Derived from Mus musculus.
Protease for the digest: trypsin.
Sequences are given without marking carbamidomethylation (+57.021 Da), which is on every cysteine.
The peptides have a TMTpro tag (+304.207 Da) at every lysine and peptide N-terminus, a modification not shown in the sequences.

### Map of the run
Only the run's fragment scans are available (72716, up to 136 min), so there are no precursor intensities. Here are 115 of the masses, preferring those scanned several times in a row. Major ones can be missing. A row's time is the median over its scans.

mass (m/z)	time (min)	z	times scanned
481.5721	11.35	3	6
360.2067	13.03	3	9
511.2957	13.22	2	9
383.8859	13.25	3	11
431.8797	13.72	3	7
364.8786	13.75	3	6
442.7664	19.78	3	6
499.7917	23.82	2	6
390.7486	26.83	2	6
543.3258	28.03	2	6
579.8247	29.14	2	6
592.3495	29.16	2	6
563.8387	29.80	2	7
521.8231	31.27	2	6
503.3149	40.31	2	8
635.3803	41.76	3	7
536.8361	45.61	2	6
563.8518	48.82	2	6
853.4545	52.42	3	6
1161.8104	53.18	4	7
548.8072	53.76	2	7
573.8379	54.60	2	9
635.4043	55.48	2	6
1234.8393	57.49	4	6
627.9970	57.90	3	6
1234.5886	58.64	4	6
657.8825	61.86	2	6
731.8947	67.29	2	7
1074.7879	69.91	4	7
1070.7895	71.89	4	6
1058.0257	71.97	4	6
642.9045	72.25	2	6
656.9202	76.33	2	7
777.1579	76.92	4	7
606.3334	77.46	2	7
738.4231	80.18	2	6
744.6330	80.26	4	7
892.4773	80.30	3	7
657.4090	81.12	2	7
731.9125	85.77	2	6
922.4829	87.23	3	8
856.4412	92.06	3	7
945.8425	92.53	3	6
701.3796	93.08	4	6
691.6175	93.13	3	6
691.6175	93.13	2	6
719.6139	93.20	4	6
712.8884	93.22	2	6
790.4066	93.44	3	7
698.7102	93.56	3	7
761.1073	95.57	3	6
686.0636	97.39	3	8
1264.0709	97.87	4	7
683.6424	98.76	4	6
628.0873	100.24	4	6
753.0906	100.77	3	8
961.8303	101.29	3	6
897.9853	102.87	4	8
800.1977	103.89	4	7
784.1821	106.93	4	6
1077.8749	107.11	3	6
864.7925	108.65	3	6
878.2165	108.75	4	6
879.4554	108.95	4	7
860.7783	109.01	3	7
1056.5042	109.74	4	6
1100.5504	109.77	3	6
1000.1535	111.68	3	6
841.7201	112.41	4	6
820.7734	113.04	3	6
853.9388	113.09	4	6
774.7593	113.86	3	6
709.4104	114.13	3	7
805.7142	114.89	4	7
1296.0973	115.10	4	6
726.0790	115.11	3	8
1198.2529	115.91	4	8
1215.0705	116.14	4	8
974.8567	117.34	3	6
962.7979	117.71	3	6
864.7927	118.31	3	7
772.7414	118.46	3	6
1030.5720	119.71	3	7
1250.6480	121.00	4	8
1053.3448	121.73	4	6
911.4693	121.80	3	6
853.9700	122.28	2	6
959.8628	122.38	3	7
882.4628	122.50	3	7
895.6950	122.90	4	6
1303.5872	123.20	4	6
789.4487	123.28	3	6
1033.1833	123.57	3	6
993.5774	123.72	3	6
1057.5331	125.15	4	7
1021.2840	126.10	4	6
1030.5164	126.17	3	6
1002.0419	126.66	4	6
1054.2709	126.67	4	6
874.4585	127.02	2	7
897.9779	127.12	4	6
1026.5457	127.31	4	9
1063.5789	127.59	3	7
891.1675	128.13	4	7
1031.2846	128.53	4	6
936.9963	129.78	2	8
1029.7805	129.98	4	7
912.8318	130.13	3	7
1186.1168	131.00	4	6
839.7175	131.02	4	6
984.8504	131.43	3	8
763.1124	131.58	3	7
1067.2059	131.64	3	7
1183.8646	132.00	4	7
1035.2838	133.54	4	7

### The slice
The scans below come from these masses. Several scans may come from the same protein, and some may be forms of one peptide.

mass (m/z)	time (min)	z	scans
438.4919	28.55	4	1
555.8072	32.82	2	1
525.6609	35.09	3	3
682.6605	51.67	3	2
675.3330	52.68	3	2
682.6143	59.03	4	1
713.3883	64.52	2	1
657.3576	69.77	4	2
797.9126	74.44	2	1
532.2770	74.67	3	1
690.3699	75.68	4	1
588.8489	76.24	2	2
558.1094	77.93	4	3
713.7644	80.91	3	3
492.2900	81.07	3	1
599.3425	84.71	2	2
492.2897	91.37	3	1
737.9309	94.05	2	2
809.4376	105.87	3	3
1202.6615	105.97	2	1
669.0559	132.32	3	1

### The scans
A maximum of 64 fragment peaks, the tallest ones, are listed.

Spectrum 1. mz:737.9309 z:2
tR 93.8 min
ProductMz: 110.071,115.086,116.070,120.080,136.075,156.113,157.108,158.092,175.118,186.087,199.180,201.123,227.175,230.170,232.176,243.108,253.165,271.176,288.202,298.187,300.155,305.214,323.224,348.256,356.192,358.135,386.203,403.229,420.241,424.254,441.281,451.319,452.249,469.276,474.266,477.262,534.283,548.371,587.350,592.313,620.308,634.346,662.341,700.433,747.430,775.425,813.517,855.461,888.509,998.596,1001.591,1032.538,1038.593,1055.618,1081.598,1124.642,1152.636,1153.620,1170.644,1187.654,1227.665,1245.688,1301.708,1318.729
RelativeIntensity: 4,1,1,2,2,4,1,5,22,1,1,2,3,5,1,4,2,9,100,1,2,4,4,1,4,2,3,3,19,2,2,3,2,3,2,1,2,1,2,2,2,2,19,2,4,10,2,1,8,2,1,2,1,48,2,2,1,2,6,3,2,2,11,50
Peak annotations:
m/z 175.118: y(1) +R
m/z 288.202: y(2) +L
m/z 403.229: y(3) +D
m/z 474.266: y(4) +A
m/z 587.350: y(5) +I
m/z 700.433: y(6) +L
m/z 813.517: y(7) +I
m/z 998.596: y(9) +GQ
m/z 1055.618: y(10) +G
m/z 420.241: b(1) +N(deam)
m/z 477.262: b(2) +G
m/z 534.283: b(3) +G
m/z 662.341: b(4) +Q
m/z 775.425: b(5) +I
m/z 888.509: b(6) +L
m/z 1001.591: b(7) +I
m/z 1187.654: b(9) +AD
m/z 157.108: y(1)-H2O
m/z 158.092: y(1)-NH3
m/z 271.176: y(2)-NH3
m/z 386.203: y(3)-NH3
m/z 1038.593: y(10)-NH3
m/z 634.346: a(4)
m/z 747.430: a(5)
m/z 186.087: int. GQ
m/z 199.180: int. IL-CO
m/z 227.175: int. IL
m/z 243.108: int. GGQ
m/z 300.155: int. IAD
m/z 356.192: int. GGQI
m/z 305.214: tag ion
Rank 1: N(deam)GGQILIADLR (confidence 0.99)

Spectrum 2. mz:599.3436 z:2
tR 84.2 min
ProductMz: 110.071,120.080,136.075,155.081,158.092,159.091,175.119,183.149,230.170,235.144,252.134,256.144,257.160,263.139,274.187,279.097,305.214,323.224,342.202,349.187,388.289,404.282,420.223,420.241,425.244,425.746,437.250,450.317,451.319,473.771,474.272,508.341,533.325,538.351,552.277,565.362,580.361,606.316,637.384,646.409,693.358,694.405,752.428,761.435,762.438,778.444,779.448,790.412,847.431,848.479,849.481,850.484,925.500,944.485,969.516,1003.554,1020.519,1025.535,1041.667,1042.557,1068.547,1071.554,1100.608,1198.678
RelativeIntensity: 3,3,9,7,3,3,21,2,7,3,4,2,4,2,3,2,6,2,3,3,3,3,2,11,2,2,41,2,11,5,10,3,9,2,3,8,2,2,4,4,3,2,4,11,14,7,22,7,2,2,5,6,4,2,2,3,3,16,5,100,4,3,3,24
Peak annotations:
m/z 175.119: y(1) +R
m/z 274.187: y(2) +V
m/z 437.250: y(3) +Y
m/z 552.277: y(4) +D
m/z 778.444: y(6) +LI
m/z 420.241: b(1) +D
m/z 533.325: b(2) +L
m/z 646.409: b(3) +I
m/z 761.435: b(4) +D
m/z 158.092: y(1)-NH3
m/z 257.160: y(2)-NH3
m/z 420.223: y(3)-NH3
m/z 342.202: int. LID
m/z 136.075: Imm-Y
m/z 305.214: tag ion
Rank 1: DLIDYVR (confidence 0.99)

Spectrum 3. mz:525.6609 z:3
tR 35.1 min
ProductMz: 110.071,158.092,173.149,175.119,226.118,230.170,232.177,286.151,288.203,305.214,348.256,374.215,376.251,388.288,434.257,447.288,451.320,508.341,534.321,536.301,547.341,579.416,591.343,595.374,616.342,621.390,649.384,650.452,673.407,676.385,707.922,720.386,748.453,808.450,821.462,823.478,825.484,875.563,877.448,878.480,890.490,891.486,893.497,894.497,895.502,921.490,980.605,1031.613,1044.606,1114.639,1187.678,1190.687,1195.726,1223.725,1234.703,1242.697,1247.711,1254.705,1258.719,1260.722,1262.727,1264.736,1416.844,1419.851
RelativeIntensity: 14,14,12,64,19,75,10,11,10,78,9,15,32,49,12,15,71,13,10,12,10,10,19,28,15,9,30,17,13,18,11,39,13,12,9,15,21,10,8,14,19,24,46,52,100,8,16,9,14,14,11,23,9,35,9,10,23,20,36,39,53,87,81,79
Peak annotations:
m/z 451.320: y(1) +K
m/z 508.341: y(2) +G
m/z 595.374: y(3) +S
m/z 376.251: b(1) +A
m/z 980.605: b(4) +GKD
m/z 534.321: b(5)^2+ +S
m/z 348.256: a(1)
m/z 305.214: tag ion
Rank 1: AGKDSGK (confidence 0.90)

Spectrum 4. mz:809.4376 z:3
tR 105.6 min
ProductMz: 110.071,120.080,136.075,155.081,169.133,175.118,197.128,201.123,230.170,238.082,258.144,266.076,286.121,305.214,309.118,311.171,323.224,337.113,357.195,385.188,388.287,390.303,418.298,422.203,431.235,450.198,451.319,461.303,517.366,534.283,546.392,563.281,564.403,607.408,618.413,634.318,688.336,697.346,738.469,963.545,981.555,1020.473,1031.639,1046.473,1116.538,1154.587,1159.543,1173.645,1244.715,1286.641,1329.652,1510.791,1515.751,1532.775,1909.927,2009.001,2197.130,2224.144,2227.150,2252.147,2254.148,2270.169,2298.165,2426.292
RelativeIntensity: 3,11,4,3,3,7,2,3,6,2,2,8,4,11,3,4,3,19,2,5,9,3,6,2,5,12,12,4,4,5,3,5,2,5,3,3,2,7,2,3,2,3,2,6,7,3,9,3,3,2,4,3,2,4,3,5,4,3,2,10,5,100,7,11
Peak annotations:
m/z 175.118: y(1) +R
m/z 431.235: y(3) +QQ
m/z 688.336: y(6) +GAE
m/z 1154.587: y(10)
m/z 1510.791: y(14)
m/z 1909.927: y(17) +TFE(na)
m/z 2009.001: y(18) +V
m/z 418.298: b(1) +L
m/z 517.366: b(2) +V
m/z 618.413: b(3) +T
m/z 1173.645: b(8)
m/z 390.303: a(1)
m/z 2426.292: prec
m/z 120.080: Imm-F
m/z 305.214: tag ion
Rank 1: LVTFESVAVPLQQGAEQQR + a sodium ion in place of a proton (+21.982 Da) (site open) (confidence 0.75)

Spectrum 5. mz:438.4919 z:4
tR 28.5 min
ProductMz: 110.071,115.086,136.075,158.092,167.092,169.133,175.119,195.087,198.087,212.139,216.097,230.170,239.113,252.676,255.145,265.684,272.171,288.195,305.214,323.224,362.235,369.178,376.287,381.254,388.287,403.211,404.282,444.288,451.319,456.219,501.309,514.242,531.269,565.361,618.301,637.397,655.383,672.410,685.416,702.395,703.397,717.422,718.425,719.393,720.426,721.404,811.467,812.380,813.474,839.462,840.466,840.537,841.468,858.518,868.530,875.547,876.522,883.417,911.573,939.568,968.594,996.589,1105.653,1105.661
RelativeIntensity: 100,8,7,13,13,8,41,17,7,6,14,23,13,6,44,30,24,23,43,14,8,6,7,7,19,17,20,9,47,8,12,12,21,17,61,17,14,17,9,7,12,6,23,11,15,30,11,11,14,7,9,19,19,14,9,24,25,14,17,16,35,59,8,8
Peak annotations:
m/z 175.119: y(1) +R
m/z 272.171: y(2) +P
m/z 403.211: y(3) +M
m/z 531.269: y(4) +Q
m/z 618.301: y(5) +S
m/z 812.380: y(7) +GH
m/z 883.417: y(8) +A
m/z 362.235: b(1) +G
m/z 672.410: b(4) +RPG
m/z 868.530: b(6) +PV
m/z 939.568: b(7) +A
m/z 996.589: b(8) +G
m/z 158.092: y(1)-NH3
m/z 255.145: y(2)-NH3
m/z 514.242: y(4)-NH3
m/z 369.178: y(6)-H2O^2+
m/z 501.309: b(2)-NH3
m/z 655.383: b(4)-NH3
m/z 840.537: a(6)
m/z 911.573: a(7)
m/z 968.594: a(8)
m/z 167.092: int. GH-CO
m/z 195.087: int. GH
m/z 198.087: int. SQ-H2O
m/z 216.097: int. SQ
m/z 110.071: Imm-H
m/z 305.214: tag ion
Rank 1: GRPGPVAGHSQMPR (confidence 0.99)

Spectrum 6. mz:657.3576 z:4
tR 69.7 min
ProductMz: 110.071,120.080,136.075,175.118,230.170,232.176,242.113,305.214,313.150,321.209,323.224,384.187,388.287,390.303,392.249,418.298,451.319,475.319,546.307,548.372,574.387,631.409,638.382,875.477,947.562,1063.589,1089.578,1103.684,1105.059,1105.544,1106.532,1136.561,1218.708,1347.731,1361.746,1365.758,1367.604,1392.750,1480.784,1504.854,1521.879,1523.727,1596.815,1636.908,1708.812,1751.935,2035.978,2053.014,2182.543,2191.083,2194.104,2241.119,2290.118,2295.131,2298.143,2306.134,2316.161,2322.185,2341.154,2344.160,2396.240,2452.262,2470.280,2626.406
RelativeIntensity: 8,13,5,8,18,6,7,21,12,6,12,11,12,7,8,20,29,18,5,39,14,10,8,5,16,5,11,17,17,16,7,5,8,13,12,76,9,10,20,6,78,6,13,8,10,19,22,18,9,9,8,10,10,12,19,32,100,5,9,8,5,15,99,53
Peak annotations:
m/z 451.319: y(1) +K
m/z 548.372: y(2) +P
m/z 1103.684: y(7)
m/z 1218.708: y(8) +D
m/z 1521.879: y(10) +FR
m/z 1636.908: y(11) +D
m/z 546.307: y(11)^3+
m/z 1751.935: y(12) +D
m/z 2053.014: y(15) +GED
m/z 1105.059: y(17)^2+ +GV
m/z 418.298: b(1) +L
m/z 475.319: b(2) +G
m/z 574.387: b(3) +V
m/z 631.409: b(4) +G
m/z 875.477: b(6) +ED
m/z 1523.727: b(11)
m/z 1708.812: b(13) +QG
m/z 1504.854: y(10)-NH3
m/z 390.303: a(1)
m/z 2626.406: prec
m/z 120.080: Imm-F
m/z 305.214: tag ion
Rank 1: LGVGEDDDFRDQGLTRPK (confidence 0.99)

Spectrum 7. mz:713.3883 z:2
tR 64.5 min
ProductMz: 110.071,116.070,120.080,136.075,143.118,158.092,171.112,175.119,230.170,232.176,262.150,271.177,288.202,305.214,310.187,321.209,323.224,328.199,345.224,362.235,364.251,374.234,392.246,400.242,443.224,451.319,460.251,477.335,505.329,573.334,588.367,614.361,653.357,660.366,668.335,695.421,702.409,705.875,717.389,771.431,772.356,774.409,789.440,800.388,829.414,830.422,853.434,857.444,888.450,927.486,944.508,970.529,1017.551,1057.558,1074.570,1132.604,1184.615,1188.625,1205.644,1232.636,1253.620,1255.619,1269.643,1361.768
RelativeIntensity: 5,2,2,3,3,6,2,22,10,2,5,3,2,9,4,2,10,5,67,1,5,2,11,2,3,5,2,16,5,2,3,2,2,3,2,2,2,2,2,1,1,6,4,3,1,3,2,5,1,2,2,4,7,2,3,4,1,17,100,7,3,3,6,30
Peak annotations:
m/z 175.119: y(1) +R
m/z 288.202: y(2) +L
m/z 345.224: y(3) +G
m/z 460.251: y(4) +D
m/z 573.334: y(5) +I
m/z 660.366: y(6) +S
m/z 717.389: y(7) +G
m/z 774.409: y(8) +G
m/z 392.246: b(1) +S
m/z 505.329: b(2) +I
m/z 853.434: b(6)
m/z 158.092: y(1)-NH3
m/z 271.177: y(2)-NH3
m/z 328.199: y(3)-NH3
m/z 443.224: y(4)-NH3
m/z 857.444: y(9)-CH4SO
m/z 970.529: y(10)-CH4SO
m/z 588.367: b(3)-CH4SO
m/z 702.409: b(5)-CH4SO
m/z 789.440: b(6)-CH4SO
m/z 1017.551: b(8)-CH4SO
m/z 1074.570: b(9)-CH4SO
m/z 364.251: a(1)
m/z 477.335: a(2)
m/z 305.214: tag ion
Rank 1: SIM(ox)GGSIDGLR (confidence 0.99)

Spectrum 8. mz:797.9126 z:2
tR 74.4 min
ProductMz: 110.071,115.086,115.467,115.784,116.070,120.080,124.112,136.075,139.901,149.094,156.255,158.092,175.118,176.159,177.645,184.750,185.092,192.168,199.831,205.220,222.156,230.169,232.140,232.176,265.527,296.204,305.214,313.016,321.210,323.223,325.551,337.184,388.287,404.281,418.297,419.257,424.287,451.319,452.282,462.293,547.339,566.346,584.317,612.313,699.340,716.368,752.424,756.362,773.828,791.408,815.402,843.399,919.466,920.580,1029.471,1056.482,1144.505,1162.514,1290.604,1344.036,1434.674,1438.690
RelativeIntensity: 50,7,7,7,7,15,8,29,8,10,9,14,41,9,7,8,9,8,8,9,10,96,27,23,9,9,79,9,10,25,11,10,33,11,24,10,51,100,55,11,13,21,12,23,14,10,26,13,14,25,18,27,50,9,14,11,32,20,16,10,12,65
Peak annotations:
m/z 451.319: y(1) +K
m/z 566.346: y(2) +D
m/z 752.424: y(3) +W
m/z 452.282: b(1) +F
m/z 612.313: b(2) +C
m/z 699.340: b(3) +S
m/z 756.362: b(4) +G
m/z 843.399: b(5) +S
m/z 1029.471: b(6) +W
m/z 1144.505: b(7) +D
m/z 424.287: a(1)
m/z 584.317: a(2)
m/z 815.402: a(5)
m/z 120.080: Imm-F
m/z 305.214: tag ion
Rank 1: FCSGSWDK (confidence 0.99)

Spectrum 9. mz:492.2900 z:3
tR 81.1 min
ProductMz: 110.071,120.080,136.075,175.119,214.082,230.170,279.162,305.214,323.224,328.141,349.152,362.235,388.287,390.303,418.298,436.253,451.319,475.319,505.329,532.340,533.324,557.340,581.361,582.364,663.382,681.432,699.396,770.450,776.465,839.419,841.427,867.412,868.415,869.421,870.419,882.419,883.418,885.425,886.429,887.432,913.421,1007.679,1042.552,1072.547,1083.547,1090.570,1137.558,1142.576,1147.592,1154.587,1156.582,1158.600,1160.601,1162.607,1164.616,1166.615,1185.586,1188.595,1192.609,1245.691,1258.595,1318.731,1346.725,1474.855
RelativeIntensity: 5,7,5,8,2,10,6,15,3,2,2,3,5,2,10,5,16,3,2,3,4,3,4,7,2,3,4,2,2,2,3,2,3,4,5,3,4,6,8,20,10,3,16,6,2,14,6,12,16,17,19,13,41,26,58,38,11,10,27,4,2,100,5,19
Peak annotations:
m/z 451.319: y(1) +K
m/z 699.396: y(3) +PE(na)
m/z 362.235: b(1) +G
m/z 532.340: b(3) +GI
m/z 663.382: b(4) +M
m/z 776.465: b(5) +L
m/z 1474.855: prec
m/z 305.214: tag ion
Rank 1: GGIMLPEK plus a sodium ion in place of a proton (+21.982 Da), site not determined (confidence 0.40)

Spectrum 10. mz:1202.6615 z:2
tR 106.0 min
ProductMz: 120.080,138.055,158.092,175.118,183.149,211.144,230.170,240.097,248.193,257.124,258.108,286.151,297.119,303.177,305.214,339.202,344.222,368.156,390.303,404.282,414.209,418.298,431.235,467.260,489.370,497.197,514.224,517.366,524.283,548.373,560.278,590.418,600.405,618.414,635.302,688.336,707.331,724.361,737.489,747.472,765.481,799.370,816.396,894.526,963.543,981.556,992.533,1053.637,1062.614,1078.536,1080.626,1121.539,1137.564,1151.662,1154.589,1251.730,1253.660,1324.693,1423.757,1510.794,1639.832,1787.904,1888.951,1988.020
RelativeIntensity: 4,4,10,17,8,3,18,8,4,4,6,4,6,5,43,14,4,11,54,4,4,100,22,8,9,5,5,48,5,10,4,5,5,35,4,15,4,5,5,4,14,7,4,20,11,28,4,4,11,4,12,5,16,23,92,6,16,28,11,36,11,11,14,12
Peak annotations:
m/z 175.118: y(1) +R
m/z 303.177: y(2) +Q
m/z 431.235: y(3) +Q
m/z 560.278: y(4) +E
m/z 688.336: y(6) +GA
m/z 816.396: y(7) +Q
m/z 1154.589: y(10) +PLQ
m/z 1253.660: y(11) +V
m/z 1324.693: y(12) +A
m/z 1423.757: y(13) +V
m/z 1510.794: y(14) +S
m/z 1639.832: y(15) +E
m/z 418.298: b(1) +L
m/z 517.366: b(2) +V
m/z 618.414: b(3) +T
m/z 765.481: b(4) +F
m/z 894.526: b(5) +E
m/z 981.556: b(6) +S
m/z 1080.626: b(7) +V
m/z 1151.662: b(8) +A
m/z 158.092: y(1)-NH3
m/z 286.151: y(2)-NH3
m/z 414.209: y(3)-NH3
m/z 799.370: y(7)-NH3
m/z 1137.564: y(10)-NH3
m/z 600.405: b(3)-H2O
m/z 747.472: b(4)-H2O
m/z 963.543: b(6)-H2O
m/z 1062.614: b(7)-H2O
m/z 390.303: a(1)
m/z 489.370: a(2)
m/z 590.418: a(3)
m/z 737.489: a(4)
m/z 183.149: int. PL-CO
m/z 211.144: int. PL
m/z 240.097: int. EQ-H2O
m/z 257.124: int. QQ
m/z 258.108: int. EQ
m/z 339.202: int. PLQ
m/z 467.260: int. PLQQ
m/z 524.283: int. PLQQG
m/z 120.080: Imm-F
m/z 305.214: tag ion
Rank 1: LVTFESVAVPLQQGAEQQR (confidence 0.99)

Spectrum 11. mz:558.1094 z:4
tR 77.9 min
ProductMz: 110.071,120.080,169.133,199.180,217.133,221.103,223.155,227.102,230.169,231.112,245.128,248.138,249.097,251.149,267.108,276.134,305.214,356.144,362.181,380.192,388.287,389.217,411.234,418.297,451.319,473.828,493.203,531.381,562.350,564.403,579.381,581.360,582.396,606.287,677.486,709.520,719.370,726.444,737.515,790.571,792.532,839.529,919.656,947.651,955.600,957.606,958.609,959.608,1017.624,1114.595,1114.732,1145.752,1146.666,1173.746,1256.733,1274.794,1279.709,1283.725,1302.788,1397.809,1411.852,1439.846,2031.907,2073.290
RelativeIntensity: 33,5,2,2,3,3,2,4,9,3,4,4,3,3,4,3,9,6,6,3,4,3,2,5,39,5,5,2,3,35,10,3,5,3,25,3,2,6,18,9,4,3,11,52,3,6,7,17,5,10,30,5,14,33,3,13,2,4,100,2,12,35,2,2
Peak annotations:
m/z 451.319: y(1) +K
m/z 564.403: y(2) +L
m/z 677.486: y(3) +I
m/z 790.571: y(4) +L
m/z 737.515: b(1) +K
m/z 947.651: b(3) +PI
m/z 1173.746: b(5) +PE
m/z 1302.788: b(6) +E
m/z 1439.846: b(7) +H
m/z 709.520: a(1)
m/z 919.656: a(3)
m/z 1145.752: a(5)
m/z 1274.794: a(6)
m/z 1411.852: a(7)
m/z 223.155: int. HL-CO
m/z 227.102: int. PE
m/z 249.097: int. EH-H2O
m/z 251.149: int. HL
m/z 267.108: int. EH
m/z 356.144: int. PEE
m/z 362.181: int. EHL-H2O
m/z 380.192: int. EHL
m/z 493.203: int. PEEH
m/z 606.287: int. PEEHL
m/z 719.370: int. PEEHLI
m/z 110.071: Imm-H
m/z 305.214: tag ion
Rank 1: KPIPEEHLILK (confidence 0.99)

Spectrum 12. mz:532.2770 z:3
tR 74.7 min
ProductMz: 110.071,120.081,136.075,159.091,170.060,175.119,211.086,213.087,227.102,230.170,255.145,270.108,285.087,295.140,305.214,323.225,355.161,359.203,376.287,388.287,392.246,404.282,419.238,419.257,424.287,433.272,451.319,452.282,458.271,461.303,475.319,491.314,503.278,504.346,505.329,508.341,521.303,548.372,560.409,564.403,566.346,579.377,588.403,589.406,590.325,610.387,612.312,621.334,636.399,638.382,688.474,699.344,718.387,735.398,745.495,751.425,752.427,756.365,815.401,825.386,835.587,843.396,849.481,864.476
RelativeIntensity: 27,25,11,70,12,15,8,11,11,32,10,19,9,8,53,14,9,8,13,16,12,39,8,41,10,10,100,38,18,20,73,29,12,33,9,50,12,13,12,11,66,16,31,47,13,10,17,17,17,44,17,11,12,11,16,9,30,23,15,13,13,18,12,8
Same neutral mass as scan 8, in a different charge state and at about the same time. Shared peaks include that scan's b(1), b(2), b(3), b(4), b(5), y(1), y(2) and y(3).
Peak annotations:
m/z 451.319: y(1) +K
m/z 566.346: y(2) +D
m/z 752.427: y(3) +W
m/z 452.282: b(1) +F
m/z 612.312: b(2) +C
m/z 699.344: b(3) +S
m/z 756.365: b(4) +G
m/z 843.396: b(5) +S
m/z 735.398: y(3)-NH3
m/z 825.386: b(5)-H2O
m/z 424.287: a(1)
m/z 815.401: a(5)
m/z 120.081: Imm-F
m/z 159.091: Imm-W
m/z 305.214: tag ion
Rank 1: FCSGSWDK (confidence 0.99)

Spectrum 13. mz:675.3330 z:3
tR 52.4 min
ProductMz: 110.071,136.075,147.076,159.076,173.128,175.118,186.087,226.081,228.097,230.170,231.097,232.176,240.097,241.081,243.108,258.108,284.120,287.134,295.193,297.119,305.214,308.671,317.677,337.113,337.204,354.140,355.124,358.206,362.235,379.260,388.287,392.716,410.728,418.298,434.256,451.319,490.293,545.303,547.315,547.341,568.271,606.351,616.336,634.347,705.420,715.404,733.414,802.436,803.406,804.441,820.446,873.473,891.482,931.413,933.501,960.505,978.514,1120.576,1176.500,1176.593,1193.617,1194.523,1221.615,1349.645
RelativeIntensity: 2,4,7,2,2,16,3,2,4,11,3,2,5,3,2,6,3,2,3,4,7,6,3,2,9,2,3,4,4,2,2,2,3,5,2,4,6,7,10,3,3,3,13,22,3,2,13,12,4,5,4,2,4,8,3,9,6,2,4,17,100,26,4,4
Peak annotations:
m/z 147.076: y(1) +Q
m/z 362.235: b(1) +G
m/z 490.293: b(2) +Q
m/z 547.315: b(3) +G
m/z 634.347: b(4) +S
m/z 733.414: b(5) +V
m/z 820.446: b(6) +S
m/z 891.482: b(7) +A
m/z 978.514: b(8) +S
m/z 258.108: y(2)-H2O
m/z 616.336: b(4)-H2O
m/z 715.404: b(5)-H2O
m/z 802.436: b(6)-H2O
m/z 873.473: b(7)-H2O
m/z 960.505: b(8)-H2O
m/z 606.351: a(4)
m/z 705.420: a(5)
m/z 305.214: tag ion
Rank 1: GQGSVSASITEGQQNEQ (confidence 0.99)

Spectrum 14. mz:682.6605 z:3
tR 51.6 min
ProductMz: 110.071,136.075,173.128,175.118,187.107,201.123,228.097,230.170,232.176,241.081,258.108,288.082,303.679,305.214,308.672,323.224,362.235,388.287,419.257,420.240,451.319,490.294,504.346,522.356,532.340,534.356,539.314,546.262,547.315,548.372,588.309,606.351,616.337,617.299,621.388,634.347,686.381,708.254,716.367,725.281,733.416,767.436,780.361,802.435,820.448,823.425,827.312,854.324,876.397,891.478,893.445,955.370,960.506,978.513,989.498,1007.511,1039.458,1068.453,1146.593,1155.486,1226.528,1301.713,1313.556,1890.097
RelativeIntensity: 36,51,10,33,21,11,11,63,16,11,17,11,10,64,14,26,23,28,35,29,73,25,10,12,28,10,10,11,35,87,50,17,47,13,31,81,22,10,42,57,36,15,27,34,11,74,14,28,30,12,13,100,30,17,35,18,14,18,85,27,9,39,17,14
Compared with scan 13, the neutral mass is about 21.98 Da heavier. Recurring here: scan 13's b(1), b(2), b(3), b(4), b(5), b(6), b(7) and b(8).
Peak annotations:
m/z 725.281: y(6)
m/z 854.324: y(7) +E
m/z 955.370: y(8) +T
m/z 1068.453: y(9) +I
m/z 1155.486: y(10) +S
m/z 1226.528: y(11) +A
m/z 1313.556: y(12) +S
m/z 362.235: b(1) +G
m/z 490.294: b(2) +Q
m/z 547.315: b(3) +G
m/z 634.347: b(4) +S
m/z 733.416: b(5) +V
m/z 820.448: b(6) +S
m/z 891.478: b(7) +A
m/z 978.513: b(8) +S
m/z 708.254: y(6)-NH3
m/z 616.337: b(4)-H2O
m/z 802.435: b(6)-H2O
m/z 960.506: b(8)-H2O
m/z 606.351: a(4)
m/z 305.214: tag ion
Rank 1: GQGSVSASITEGQQNEQ + a sodium ion in place of a proton (+21.982 Da) (site open) (confidence 0.90)

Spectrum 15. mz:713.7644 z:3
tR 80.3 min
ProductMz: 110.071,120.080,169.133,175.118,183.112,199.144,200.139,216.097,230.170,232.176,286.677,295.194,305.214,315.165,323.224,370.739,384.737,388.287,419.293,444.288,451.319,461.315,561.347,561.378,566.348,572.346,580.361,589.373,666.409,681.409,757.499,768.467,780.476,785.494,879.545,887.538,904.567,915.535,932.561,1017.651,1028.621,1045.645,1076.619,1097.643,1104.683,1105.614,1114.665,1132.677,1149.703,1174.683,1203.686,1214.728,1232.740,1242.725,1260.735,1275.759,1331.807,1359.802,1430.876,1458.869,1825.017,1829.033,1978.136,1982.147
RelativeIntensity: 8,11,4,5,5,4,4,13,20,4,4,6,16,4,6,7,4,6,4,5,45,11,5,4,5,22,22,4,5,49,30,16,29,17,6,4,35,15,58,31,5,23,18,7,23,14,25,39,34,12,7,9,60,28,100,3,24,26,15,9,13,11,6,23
Peak annotations:
m/z 451.319: y(1) +K
m/z 580.361: y(2) +E
m/z 681.409: y(3) +T
m/z 780.476: y(4) +V
m/z 879.545: y(5) +V
m/z 461.315: b(1) +R
m/z 589.373: b(2) +Q
m/z 295.194: b(2)^2+
m/z 785.494: b(4) +PV
m/z 932.561: b(5) +F
m/z 1045.645: b(6) +I
m/z 1132.677: b(7) +S
m/z 1260.735: b(8) +Q
m/z 1359.802: b(9) +V
m/z 1458.869: b(10) +V
m/z 1076.619: y(7)-H2O
m/z 572.346: b(2)-NH3
m/z 286.677: b(2)-NH3^2+
m/z 768.467: b(4)-NH3
m/z 384.737: b(4)-NH3^2+
m/z 915.535: b(5)-NH3
m/z 1028.621: b(6)-NH3
m/z 1114.665: b(7)-H2O
m/z 1242.725: b(8)-H2O
m/z 561.378: a(2)
m/z 757.499: a(4)
m/z 904.567: a(5)
m/z 1017.651: a(6)
m/z 1104.683: a(7)
m/z 1232.740: a(8)
m/z 1331.807: a(9)
m/z 1430.876: a(10)
m/z 199.144: int. VV
m/z 216.097: int. SQ
m/z 315.165: int. SQV
m/z 120.080: Imm-F
m/z 305.214: tag ion
Rank 1: RQPVFISQVVTEK (confidence 0.99)

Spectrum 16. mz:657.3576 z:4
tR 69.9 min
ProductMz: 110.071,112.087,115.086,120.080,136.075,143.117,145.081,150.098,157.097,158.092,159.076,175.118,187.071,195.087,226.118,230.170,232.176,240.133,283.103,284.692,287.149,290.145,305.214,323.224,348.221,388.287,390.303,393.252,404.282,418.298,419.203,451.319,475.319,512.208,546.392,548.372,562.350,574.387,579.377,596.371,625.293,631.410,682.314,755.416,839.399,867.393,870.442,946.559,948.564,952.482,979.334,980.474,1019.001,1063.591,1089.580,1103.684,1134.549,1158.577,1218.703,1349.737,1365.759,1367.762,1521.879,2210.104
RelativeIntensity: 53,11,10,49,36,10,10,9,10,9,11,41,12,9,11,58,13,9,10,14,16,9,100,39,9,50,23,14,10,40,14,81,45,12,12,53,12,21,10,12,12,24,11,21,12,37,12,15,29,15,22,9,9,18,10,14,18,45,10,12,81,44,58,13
The same precursor as scan 6 and at about the same time. The peaks in common include scan 6's b(2), b(3), b(4), y(1), y(2), y(7), y(8) and y(10).
Peak annotations:
m/z 451.319: y(1) +K
m/z 548.372: y(2) +P
m/z 1103.684: y(7)
m/z 1218.703: y(8) +D
m/z 1521.879: y(10) +FR
m/z 418.298: b(1) +L
m/z 475.319: b(2) +G
m/z 574.387: b(3) +V
m/z 631.410: b(4) +G
m/z 390.303: a(1)
m/z 546.392: a(3)
m/z 419.203: int. DFR
m/z 112.087: Imm-R-NH3
m/z 120.080: Imm-F
m/z 305.214: tag ion
Rank 1: LGVGEDDDFRDQGLTRPK (confidence 0.99)

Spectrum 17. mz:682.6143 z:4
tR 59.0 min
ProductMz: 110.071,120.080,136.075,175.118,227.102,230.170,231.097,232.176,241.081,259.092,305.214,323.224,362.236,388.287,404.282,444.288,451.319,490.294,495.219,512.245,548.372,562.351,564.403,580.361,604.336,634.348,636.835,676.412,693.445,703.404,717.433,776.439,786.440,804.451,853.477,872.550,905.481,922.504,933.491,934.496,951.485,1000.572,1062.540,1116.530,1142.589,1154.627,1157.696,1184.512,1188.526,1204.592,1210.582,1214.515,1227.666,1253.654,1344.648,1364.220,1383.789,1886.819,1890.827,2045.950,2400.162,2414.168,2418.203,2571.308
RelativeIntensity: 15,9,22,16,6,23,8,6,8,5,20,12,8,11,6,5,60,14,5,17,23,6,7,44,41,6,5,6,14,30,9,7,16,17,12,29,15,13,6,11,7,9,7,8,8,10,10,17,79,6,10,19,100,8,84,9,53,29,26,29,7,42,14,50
Peak annotations:
m/z 451.319: y(1) +K
m/z 564.403: y(2) +L
m/z 872.550: y(5) +PPN
m/z 1157.696: y(7) +ER
m/z 1383.789: y(9) +PE
m/z 922.504: b(5)
m/z 1142.589: b(7) +YG
m/z 1344.648: b(9) +SD
m/z 776.439: b(4)-NH3
m/z 905.481: b(5)-NH3
m/z 1364.220: prec^2+
m/z 512.245: int. PEER
m/z 120.080: Imm-F
m/z 136.075: Imm-Y
m/z 305.214: tag ion
Rank 1: RFQGEYGSDPEERPPNLK (confidence 0.90)
Probably co-isolated: GQNVTEEECLEK [z=3] - b(2) 490.294, y(2) 580.361, b(3) 604.336, y(3) 693.445, b(4) 703.404, b(5) 804.451, y(4) 853.477, b(6) 933.491, b(7) 1062.540

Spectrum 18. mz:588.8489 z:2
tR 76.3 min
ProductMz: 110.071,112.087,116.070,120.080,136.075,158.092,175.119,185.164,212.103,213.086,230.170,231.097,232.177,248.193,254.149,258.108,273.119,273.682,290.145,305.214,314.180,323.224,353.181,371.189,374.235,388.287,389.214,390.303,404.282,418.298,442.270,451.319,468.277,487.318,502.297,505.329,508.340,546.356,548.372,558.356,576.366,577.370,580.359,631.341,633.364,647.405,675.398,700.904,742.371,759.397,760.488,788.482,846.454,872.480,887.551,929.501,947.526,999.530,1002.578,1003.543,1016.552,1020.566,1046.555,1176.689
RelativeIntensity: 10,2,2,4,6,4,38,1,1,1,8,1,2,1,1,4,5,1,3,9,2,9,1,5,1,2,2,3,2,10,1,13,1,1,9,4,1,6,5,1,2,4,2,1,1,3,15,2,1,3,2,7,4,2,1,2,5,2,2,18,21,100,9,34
Peak annotations:
m/z 175.119: y(1) +R
m/z 290.145: y(2) +D
m/z 389.214: y(3) +V
m/z 502.297: y(4) +L
m/z 631.341: y(5) +E
m/z 759.397: y(6) +Q
m/z 418.298: b(1) +L
m/z 546.356: b(2) +Q
m/z 675.398: b(3) +E
m/z 788.482: b(4) +L
m/z 887.551: b(5) +V
m/z 1002.578: b(6) +D
m/z 158.092: y(1)-NH3
m/z 273.119: y(2)-NH3
m/z 742.371: y(6)-NH3
m/z 390.303: a(1)
m/z 647.405: a(3)
m/z 760.488: a(4)
m/z 1176.689: prec
m/z 353.181: int. QEL-H2O
m/z 371.189: int. QEL
m/z 112.087: Imm-R-NH3
m/z 305.214: tag ion
Rank 1: LQELVDR (confidence 0.99)

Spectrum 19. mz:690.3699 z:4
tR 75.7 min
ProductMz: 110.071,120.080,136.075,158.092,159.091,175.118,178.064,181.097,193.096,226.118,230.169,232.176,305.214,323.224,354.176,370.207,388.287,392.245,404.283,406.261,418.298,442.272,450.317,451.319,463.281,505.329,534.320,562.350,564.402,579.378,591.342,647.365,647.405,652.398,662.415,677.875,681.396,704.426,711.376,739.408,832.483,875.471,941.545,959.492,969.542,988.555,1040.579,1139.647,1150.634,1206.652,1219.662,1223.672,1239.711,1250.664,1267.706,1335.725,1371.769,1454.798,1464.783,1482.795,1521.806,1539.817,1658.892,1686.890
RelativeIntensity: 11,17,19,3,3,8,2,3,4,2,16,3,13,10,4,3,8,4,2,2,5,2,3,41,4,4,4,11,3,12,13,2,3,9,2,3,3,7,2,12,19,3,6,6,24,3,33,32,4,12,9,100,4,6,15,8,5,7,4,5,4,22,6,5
Peak annotations:
m/z 451.319: y(1) +K
m/z 579.378: y(2) +Q
m/z 739.408: y(3) +C
m/z 370.207: y(3)^2+
m/z 959.492: y(5) +GY
m/z 392.245: b(1) +S
m/z 463.281: b(2) +A
m/z 591.342: b(3) +Q
m/z 704.426: b(4) +L
m/z 832.483: b(5) +Q
m/z 969.542: b(6) +H
m/z 1040.579: b(7) +A
m/z 1139.647: b(8) +V
m/z 1267.706: b(9) +Q
m/z 677.875: b(10)^2+ +S
m/z 1482.795: b(11) +Q
m/z 1539.817: b(12) +G
m/z 1686.890: b(13) +F
m/z 562.350: y(2)-NH3
m/z 1464.783: b(11)-H2O
m/z 1521.806: b(12)-H2O
m/z 941.545: a(6)
m/z 1239.711: a(9)
m/z 1454.798: a(11)
m/z 1658.892: a(13)
m/z 110.071: Imm-H
m/z 120.080: Imm-F
m/z 136.075: Imm-Y
m/z 305.214: tag ion
Rank 1: SAQLQHAVQSQGFIGYCQK (confidence 0.99)

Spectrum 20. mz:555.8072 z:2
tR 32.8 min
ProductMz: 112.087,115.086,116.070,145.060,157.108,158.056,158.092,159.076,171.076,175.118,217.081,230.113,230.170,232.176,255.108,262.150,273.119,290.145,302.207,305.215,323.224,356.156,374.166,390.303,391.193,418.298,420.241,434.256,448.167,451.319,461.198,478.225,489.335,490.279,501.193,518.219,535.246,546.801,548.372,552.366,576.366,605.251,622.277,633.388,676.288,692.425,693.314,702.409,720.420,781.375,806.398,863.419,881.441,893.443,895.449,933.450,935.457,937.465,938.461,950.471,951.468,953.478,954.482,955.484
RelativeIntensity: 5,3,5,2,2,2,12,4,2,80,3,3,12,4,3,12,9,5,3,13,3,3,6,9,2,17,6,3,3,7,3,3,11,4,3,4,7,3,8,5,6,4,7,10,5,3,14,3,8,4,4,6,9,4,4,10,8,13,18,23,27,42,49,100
Peak annotations:
m/z 175.118: y(1) +R
m/z 290.145: y(2) +D
m/z 391.193: y(3) +T
m/z 478.225: y(4) +S
m/z 535.246: y(5) +G
m/z 622.277: y(6) +S
m/z 693.314: y(7) +A
m/z 418.298: b(1) +L
m/z 489.335: b(2) +A
m/z 576.366: b(3) +S
m/z 633.388: b(4) +G
m/z 720.420: b(5) +S
m/z 157.108: y(1)-H2O
m/z 158.092: y(1)-NH3
m/z 273.119: y(2)-NH3
m/z 374.166: y(3)-NH3
m/z 461.198: y(4)-NH3
m/z 518.219: y(5)-NH3
m/z 605.251: y(6)-NH3
m/z 676.288: y(7)-NH3
m/z 702.409: b(5)-H2O
m/z 390.303: a(1)
m/z 548.372: a(3)
m/z 692.425: a(5)
m/z 546.801: prec-H2O^2+
m/z 112.087: Imm-R-NH3
m/z 305.215: tag ion
Rank 1: LASGSTDR (confidence 0.99)

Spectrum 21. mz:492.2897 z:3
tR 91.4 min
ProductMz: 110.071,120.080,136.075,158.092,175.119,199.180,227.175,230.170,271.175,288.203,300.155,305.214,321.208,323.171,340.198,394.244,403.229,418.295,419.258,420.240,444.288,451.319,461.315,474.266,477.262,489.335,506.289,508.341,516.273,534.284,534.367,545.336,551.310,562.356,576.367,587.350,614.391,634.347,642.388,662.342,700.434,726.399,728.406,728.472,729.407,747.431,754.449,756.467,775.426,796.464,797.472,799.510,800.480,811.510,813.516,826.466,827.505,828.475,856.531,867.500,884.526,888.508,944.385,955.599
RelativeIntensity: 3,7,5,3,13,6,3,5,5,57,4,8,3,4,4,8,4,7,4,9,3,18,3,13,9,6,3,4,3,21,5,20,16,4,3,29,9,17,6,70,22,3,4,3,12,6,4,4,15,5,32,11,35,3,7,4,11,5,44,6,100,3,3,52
The same neutral mass as scan 1, at another charge, but 2 min earlier. Recurring here: that scan's b(6), y(1), y(2), y(3), y(4), y(5), y(6) and y(7).
Peak annotations:
m/z 175.119: y(1) +R
m/z 288.203: y(2) +L
m/z 403.229: y(3) +D
m/z 474.266: y(4) +A
m/z 587.350: y(5) +I
m/z 700.434: y(6) +L
m/z 813.516: y(7) +I
m/z 420.240: b(1) +N(deam)
m/z 477.262: b(2) +G
m/z 534.284: b(3) +G
m/z 662.342: b(4) +Q
m/z 775.426: b(5) +I
m/z 888.508: b(6) +L
m/z 158.092: y(1)-NH3
m/z 271.175: y(2)-NH3
m/z 516.273: b(3)-H2O
m/z 506.289: a(3)
m/z 634.347: a(4)
m/z 747.431: a(5)
m/z 300.155: int. IAD
m/z 305.214: tag ion
Rank 1: N(deam)GGQILIADLR (confidence 0.98)

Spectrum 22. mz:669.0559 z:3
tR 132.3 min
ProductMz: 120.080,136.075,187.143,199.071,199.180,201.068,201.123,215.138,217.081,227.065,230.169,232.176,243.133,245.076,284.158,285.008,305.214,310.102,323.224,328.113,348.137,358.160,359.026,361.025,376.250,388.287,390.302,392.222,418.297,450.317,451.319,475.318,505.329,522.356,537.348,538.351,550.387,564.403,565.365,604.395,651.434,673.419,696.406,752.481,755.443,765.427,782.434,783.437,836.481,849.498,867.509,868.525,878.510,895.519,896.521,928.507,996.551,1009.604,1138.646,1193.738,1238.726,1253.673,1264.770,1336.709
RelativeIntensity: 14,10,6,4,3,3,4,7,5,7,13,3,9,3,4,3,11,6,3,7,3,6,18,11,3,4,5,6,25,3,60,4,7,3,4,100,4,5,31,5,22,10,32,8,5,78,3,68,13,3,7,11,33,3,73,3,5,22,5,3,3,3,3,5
Peak annotations:
m/z 451.319: y(1) +K
m/z 538.351: y(2) +S
m/z 651.434: y(3) +L
m/z 752.481: y(4) +T
m/z 867.509: y(5) +D
m/z 996.551: y(6) +E
m/z 418.297: b(1) +L
m/z 565.365: b(2) +F
m/z 696.406: b(3) +M
m/z 783.437: b(4) +S
m/z 896.521: b(5) +L
m/z 1009.604: b(6) +L
m/z 1138.646: b(7) +E
m/z 1253.673: b(8) +D
m/z 849.498: y(5)-H2O
m/z 765.427: b(4)-H2O
m/z 878.510: b(5)-H2O
m/z 1336.709: b(9)-H2O
m/z 390.302: a(1)
m/z 755.443: a(4)
m/z 868.525: a(5)
m/z 187.143: int. TL-CO
m/z 199.071: int. DT-H2O
m/z 201.123: int. SL
m/z 215.138: int. TL
m/z 217.081: int. DT
m/z 227.065: int. ED-H2O
m/z 243.133: int. LE
m/z 245.076: int. ED
m/z 358.160: int. LED
m/z 120.080: Imm-F
m/z 305.214: tag ion
Rank 1: LFMSLLEDTLSK (confidence 0.99)

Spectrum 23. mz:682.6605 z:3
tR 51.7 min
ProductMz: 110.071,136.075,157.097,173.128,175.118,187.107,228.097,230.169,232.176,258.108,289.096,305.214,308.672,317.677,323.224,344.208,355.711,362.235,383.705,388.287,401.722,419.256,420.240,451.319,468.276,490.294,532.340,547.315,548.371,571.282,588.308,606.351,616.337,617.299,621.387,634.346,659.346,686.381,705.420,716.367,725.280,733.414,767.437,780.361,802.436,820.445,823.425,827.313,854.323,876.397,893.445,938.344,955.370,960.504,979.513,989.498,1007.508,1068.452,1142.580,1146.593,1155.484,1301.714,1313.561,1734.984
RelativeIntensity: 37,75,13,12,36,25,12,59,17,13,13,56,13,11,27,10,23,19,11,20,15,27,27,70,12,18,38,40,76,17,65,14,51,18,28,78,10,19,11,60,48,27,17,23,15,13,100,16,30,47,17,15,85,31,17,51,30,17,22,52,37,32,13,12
Same precursor as scan 14 and at about the same time. Recurring here: that scan's b(5), b(6), y(6), y(7), y(8), y(9), y(10) and y(12).
Peak annotations:
m/z 725.280: y(6)
m/z 854.323: y(7) +E
m/z 955.370: y(8) +T
m/z 1068.452: y(9) +I
m/z 1155.484: y(10) +S
m/z 1313.561: y(12) +SA
m/z 362.235: b(1) +G
m/z 490.294: b(2) +Q
m/z 547.315: b(3) +G
m/z 634.346: b(4) +S
m/z 733.414: b(5) +V
m/z 820.445: b(6) +S
m/z 938.344: y(8)-NH3
m/z 616.337: b(4)-H2O
m/z 802.436: b(6)-H2O
m/z 960.504: b(8)-H2O
m/z 606.351: a(4)
m/z 705.420: a(5)
m/z 305.214: tag ion
Rank 1: GQGSVSASITEGQQNEQ + a sodium ion in place of a proton (+21.982 Da) (site open) (confidence 0.90)

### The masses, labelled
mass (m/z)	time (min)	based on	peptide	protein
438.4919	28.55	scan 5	GRPGPVAGHSQMPR	Sec31a
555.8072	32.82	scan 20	LASGSTDR	Wdr12
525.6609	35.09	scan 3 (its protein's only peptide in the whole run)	AGKDSGK	H2az1 (or a close relative) (rests on one peptide)
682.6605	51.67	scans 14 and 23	GQGSVSASITEGQQNEQ with a sodium ion in place of a proton (+21.982 Da) (unlocalised)	Sec13
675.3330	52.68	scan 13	GQGSVSASITEGQQNEQ	Sec13
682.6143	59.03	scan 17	RFQGEYGSDPEERPPNLK	Utp25
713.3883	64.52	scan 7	SIM(ox)GGSIDGLR	Sec31a
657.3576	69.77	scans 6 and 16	LGVGEDDDFRDQGLTRPK	Utp25
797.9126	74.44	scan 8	FCSGSWDK	Wdr12
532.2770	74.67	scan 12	FCSGSWDK	Wdr12
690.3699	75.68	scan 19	SAQLQHAVQSQGFIGYCQK	Sec31a
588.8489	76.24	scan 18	LQELVDR	Usp48 (or a close relative)
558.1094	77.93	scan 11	KPIPEEHLILK	Sec31a
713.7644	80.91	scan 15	RQPVFISQVVTEK	Sec31a
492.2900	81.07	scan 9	GGIMLPEK with a sodium ion in place of a proton (+21.982 Da) (unlocalised) (only a guess)	Hspe1, if the peptide is right
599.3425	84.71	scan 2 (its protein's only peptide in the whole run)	DLIDYVR	Nop16 (rests on one peptide)
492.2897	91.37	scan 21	N(deam)GGQILIADLR	Sec13
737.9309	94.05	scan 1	N(deam)GGQILIADLR	Sec13
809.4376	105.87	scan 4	LVTFESVAVPLQQGAEQQR, carrying a sodium ion in place of a proton (+21.982 Da) at an undetermined site (uncertain)	Sec31a, if the peptide is right
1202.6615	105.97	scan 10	LVTFESVAVPLQQGAEQQR	Sec31a
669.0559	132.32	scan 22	LFMSLLEDTLSK	Usp48

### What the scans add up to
- Scans 1, 13, 14, 21 and 23: 2 peptides of Protein SEC13 homolog (Sec13, Q9D1M0). These scans cover residues 44-54 and 306-322 of its 322 residues.
- Scans 5, 7, 10, 11, 15 and 19: 6 peptides of Protein transport protein Sec31A (Sec31a, Q3UPL0). These scans cover residues 332-342, 404-435, 441-459, 811-824 and 1120-1130 of its 1230 residues. Scan 4 may belong here too.
- Scans 6, 16 and 17: 2 peptides of U3 small nucleolar RNA-associated protein 25 homolog (Utp25, Q8BTT6). These scans cover residues 353-370 and 407-424 of its 772 residues.
- Scans 8, 12 and 20: 2 peptides of Ribosome biogenesis protein WDR12 (Wdr12, Q9JJA4). These scans cover residues 204-211 and 312-319 of its 423 residues.
- Scans 18 and 22: 2 peptides of Ubiquitin carboxyl-terminal hydrolase 48 (Usp48, Q3V0C5). These scans cover residues 188-199 and 435-441 of its 1052 residues. 1 of the peptides could also come from a close relative.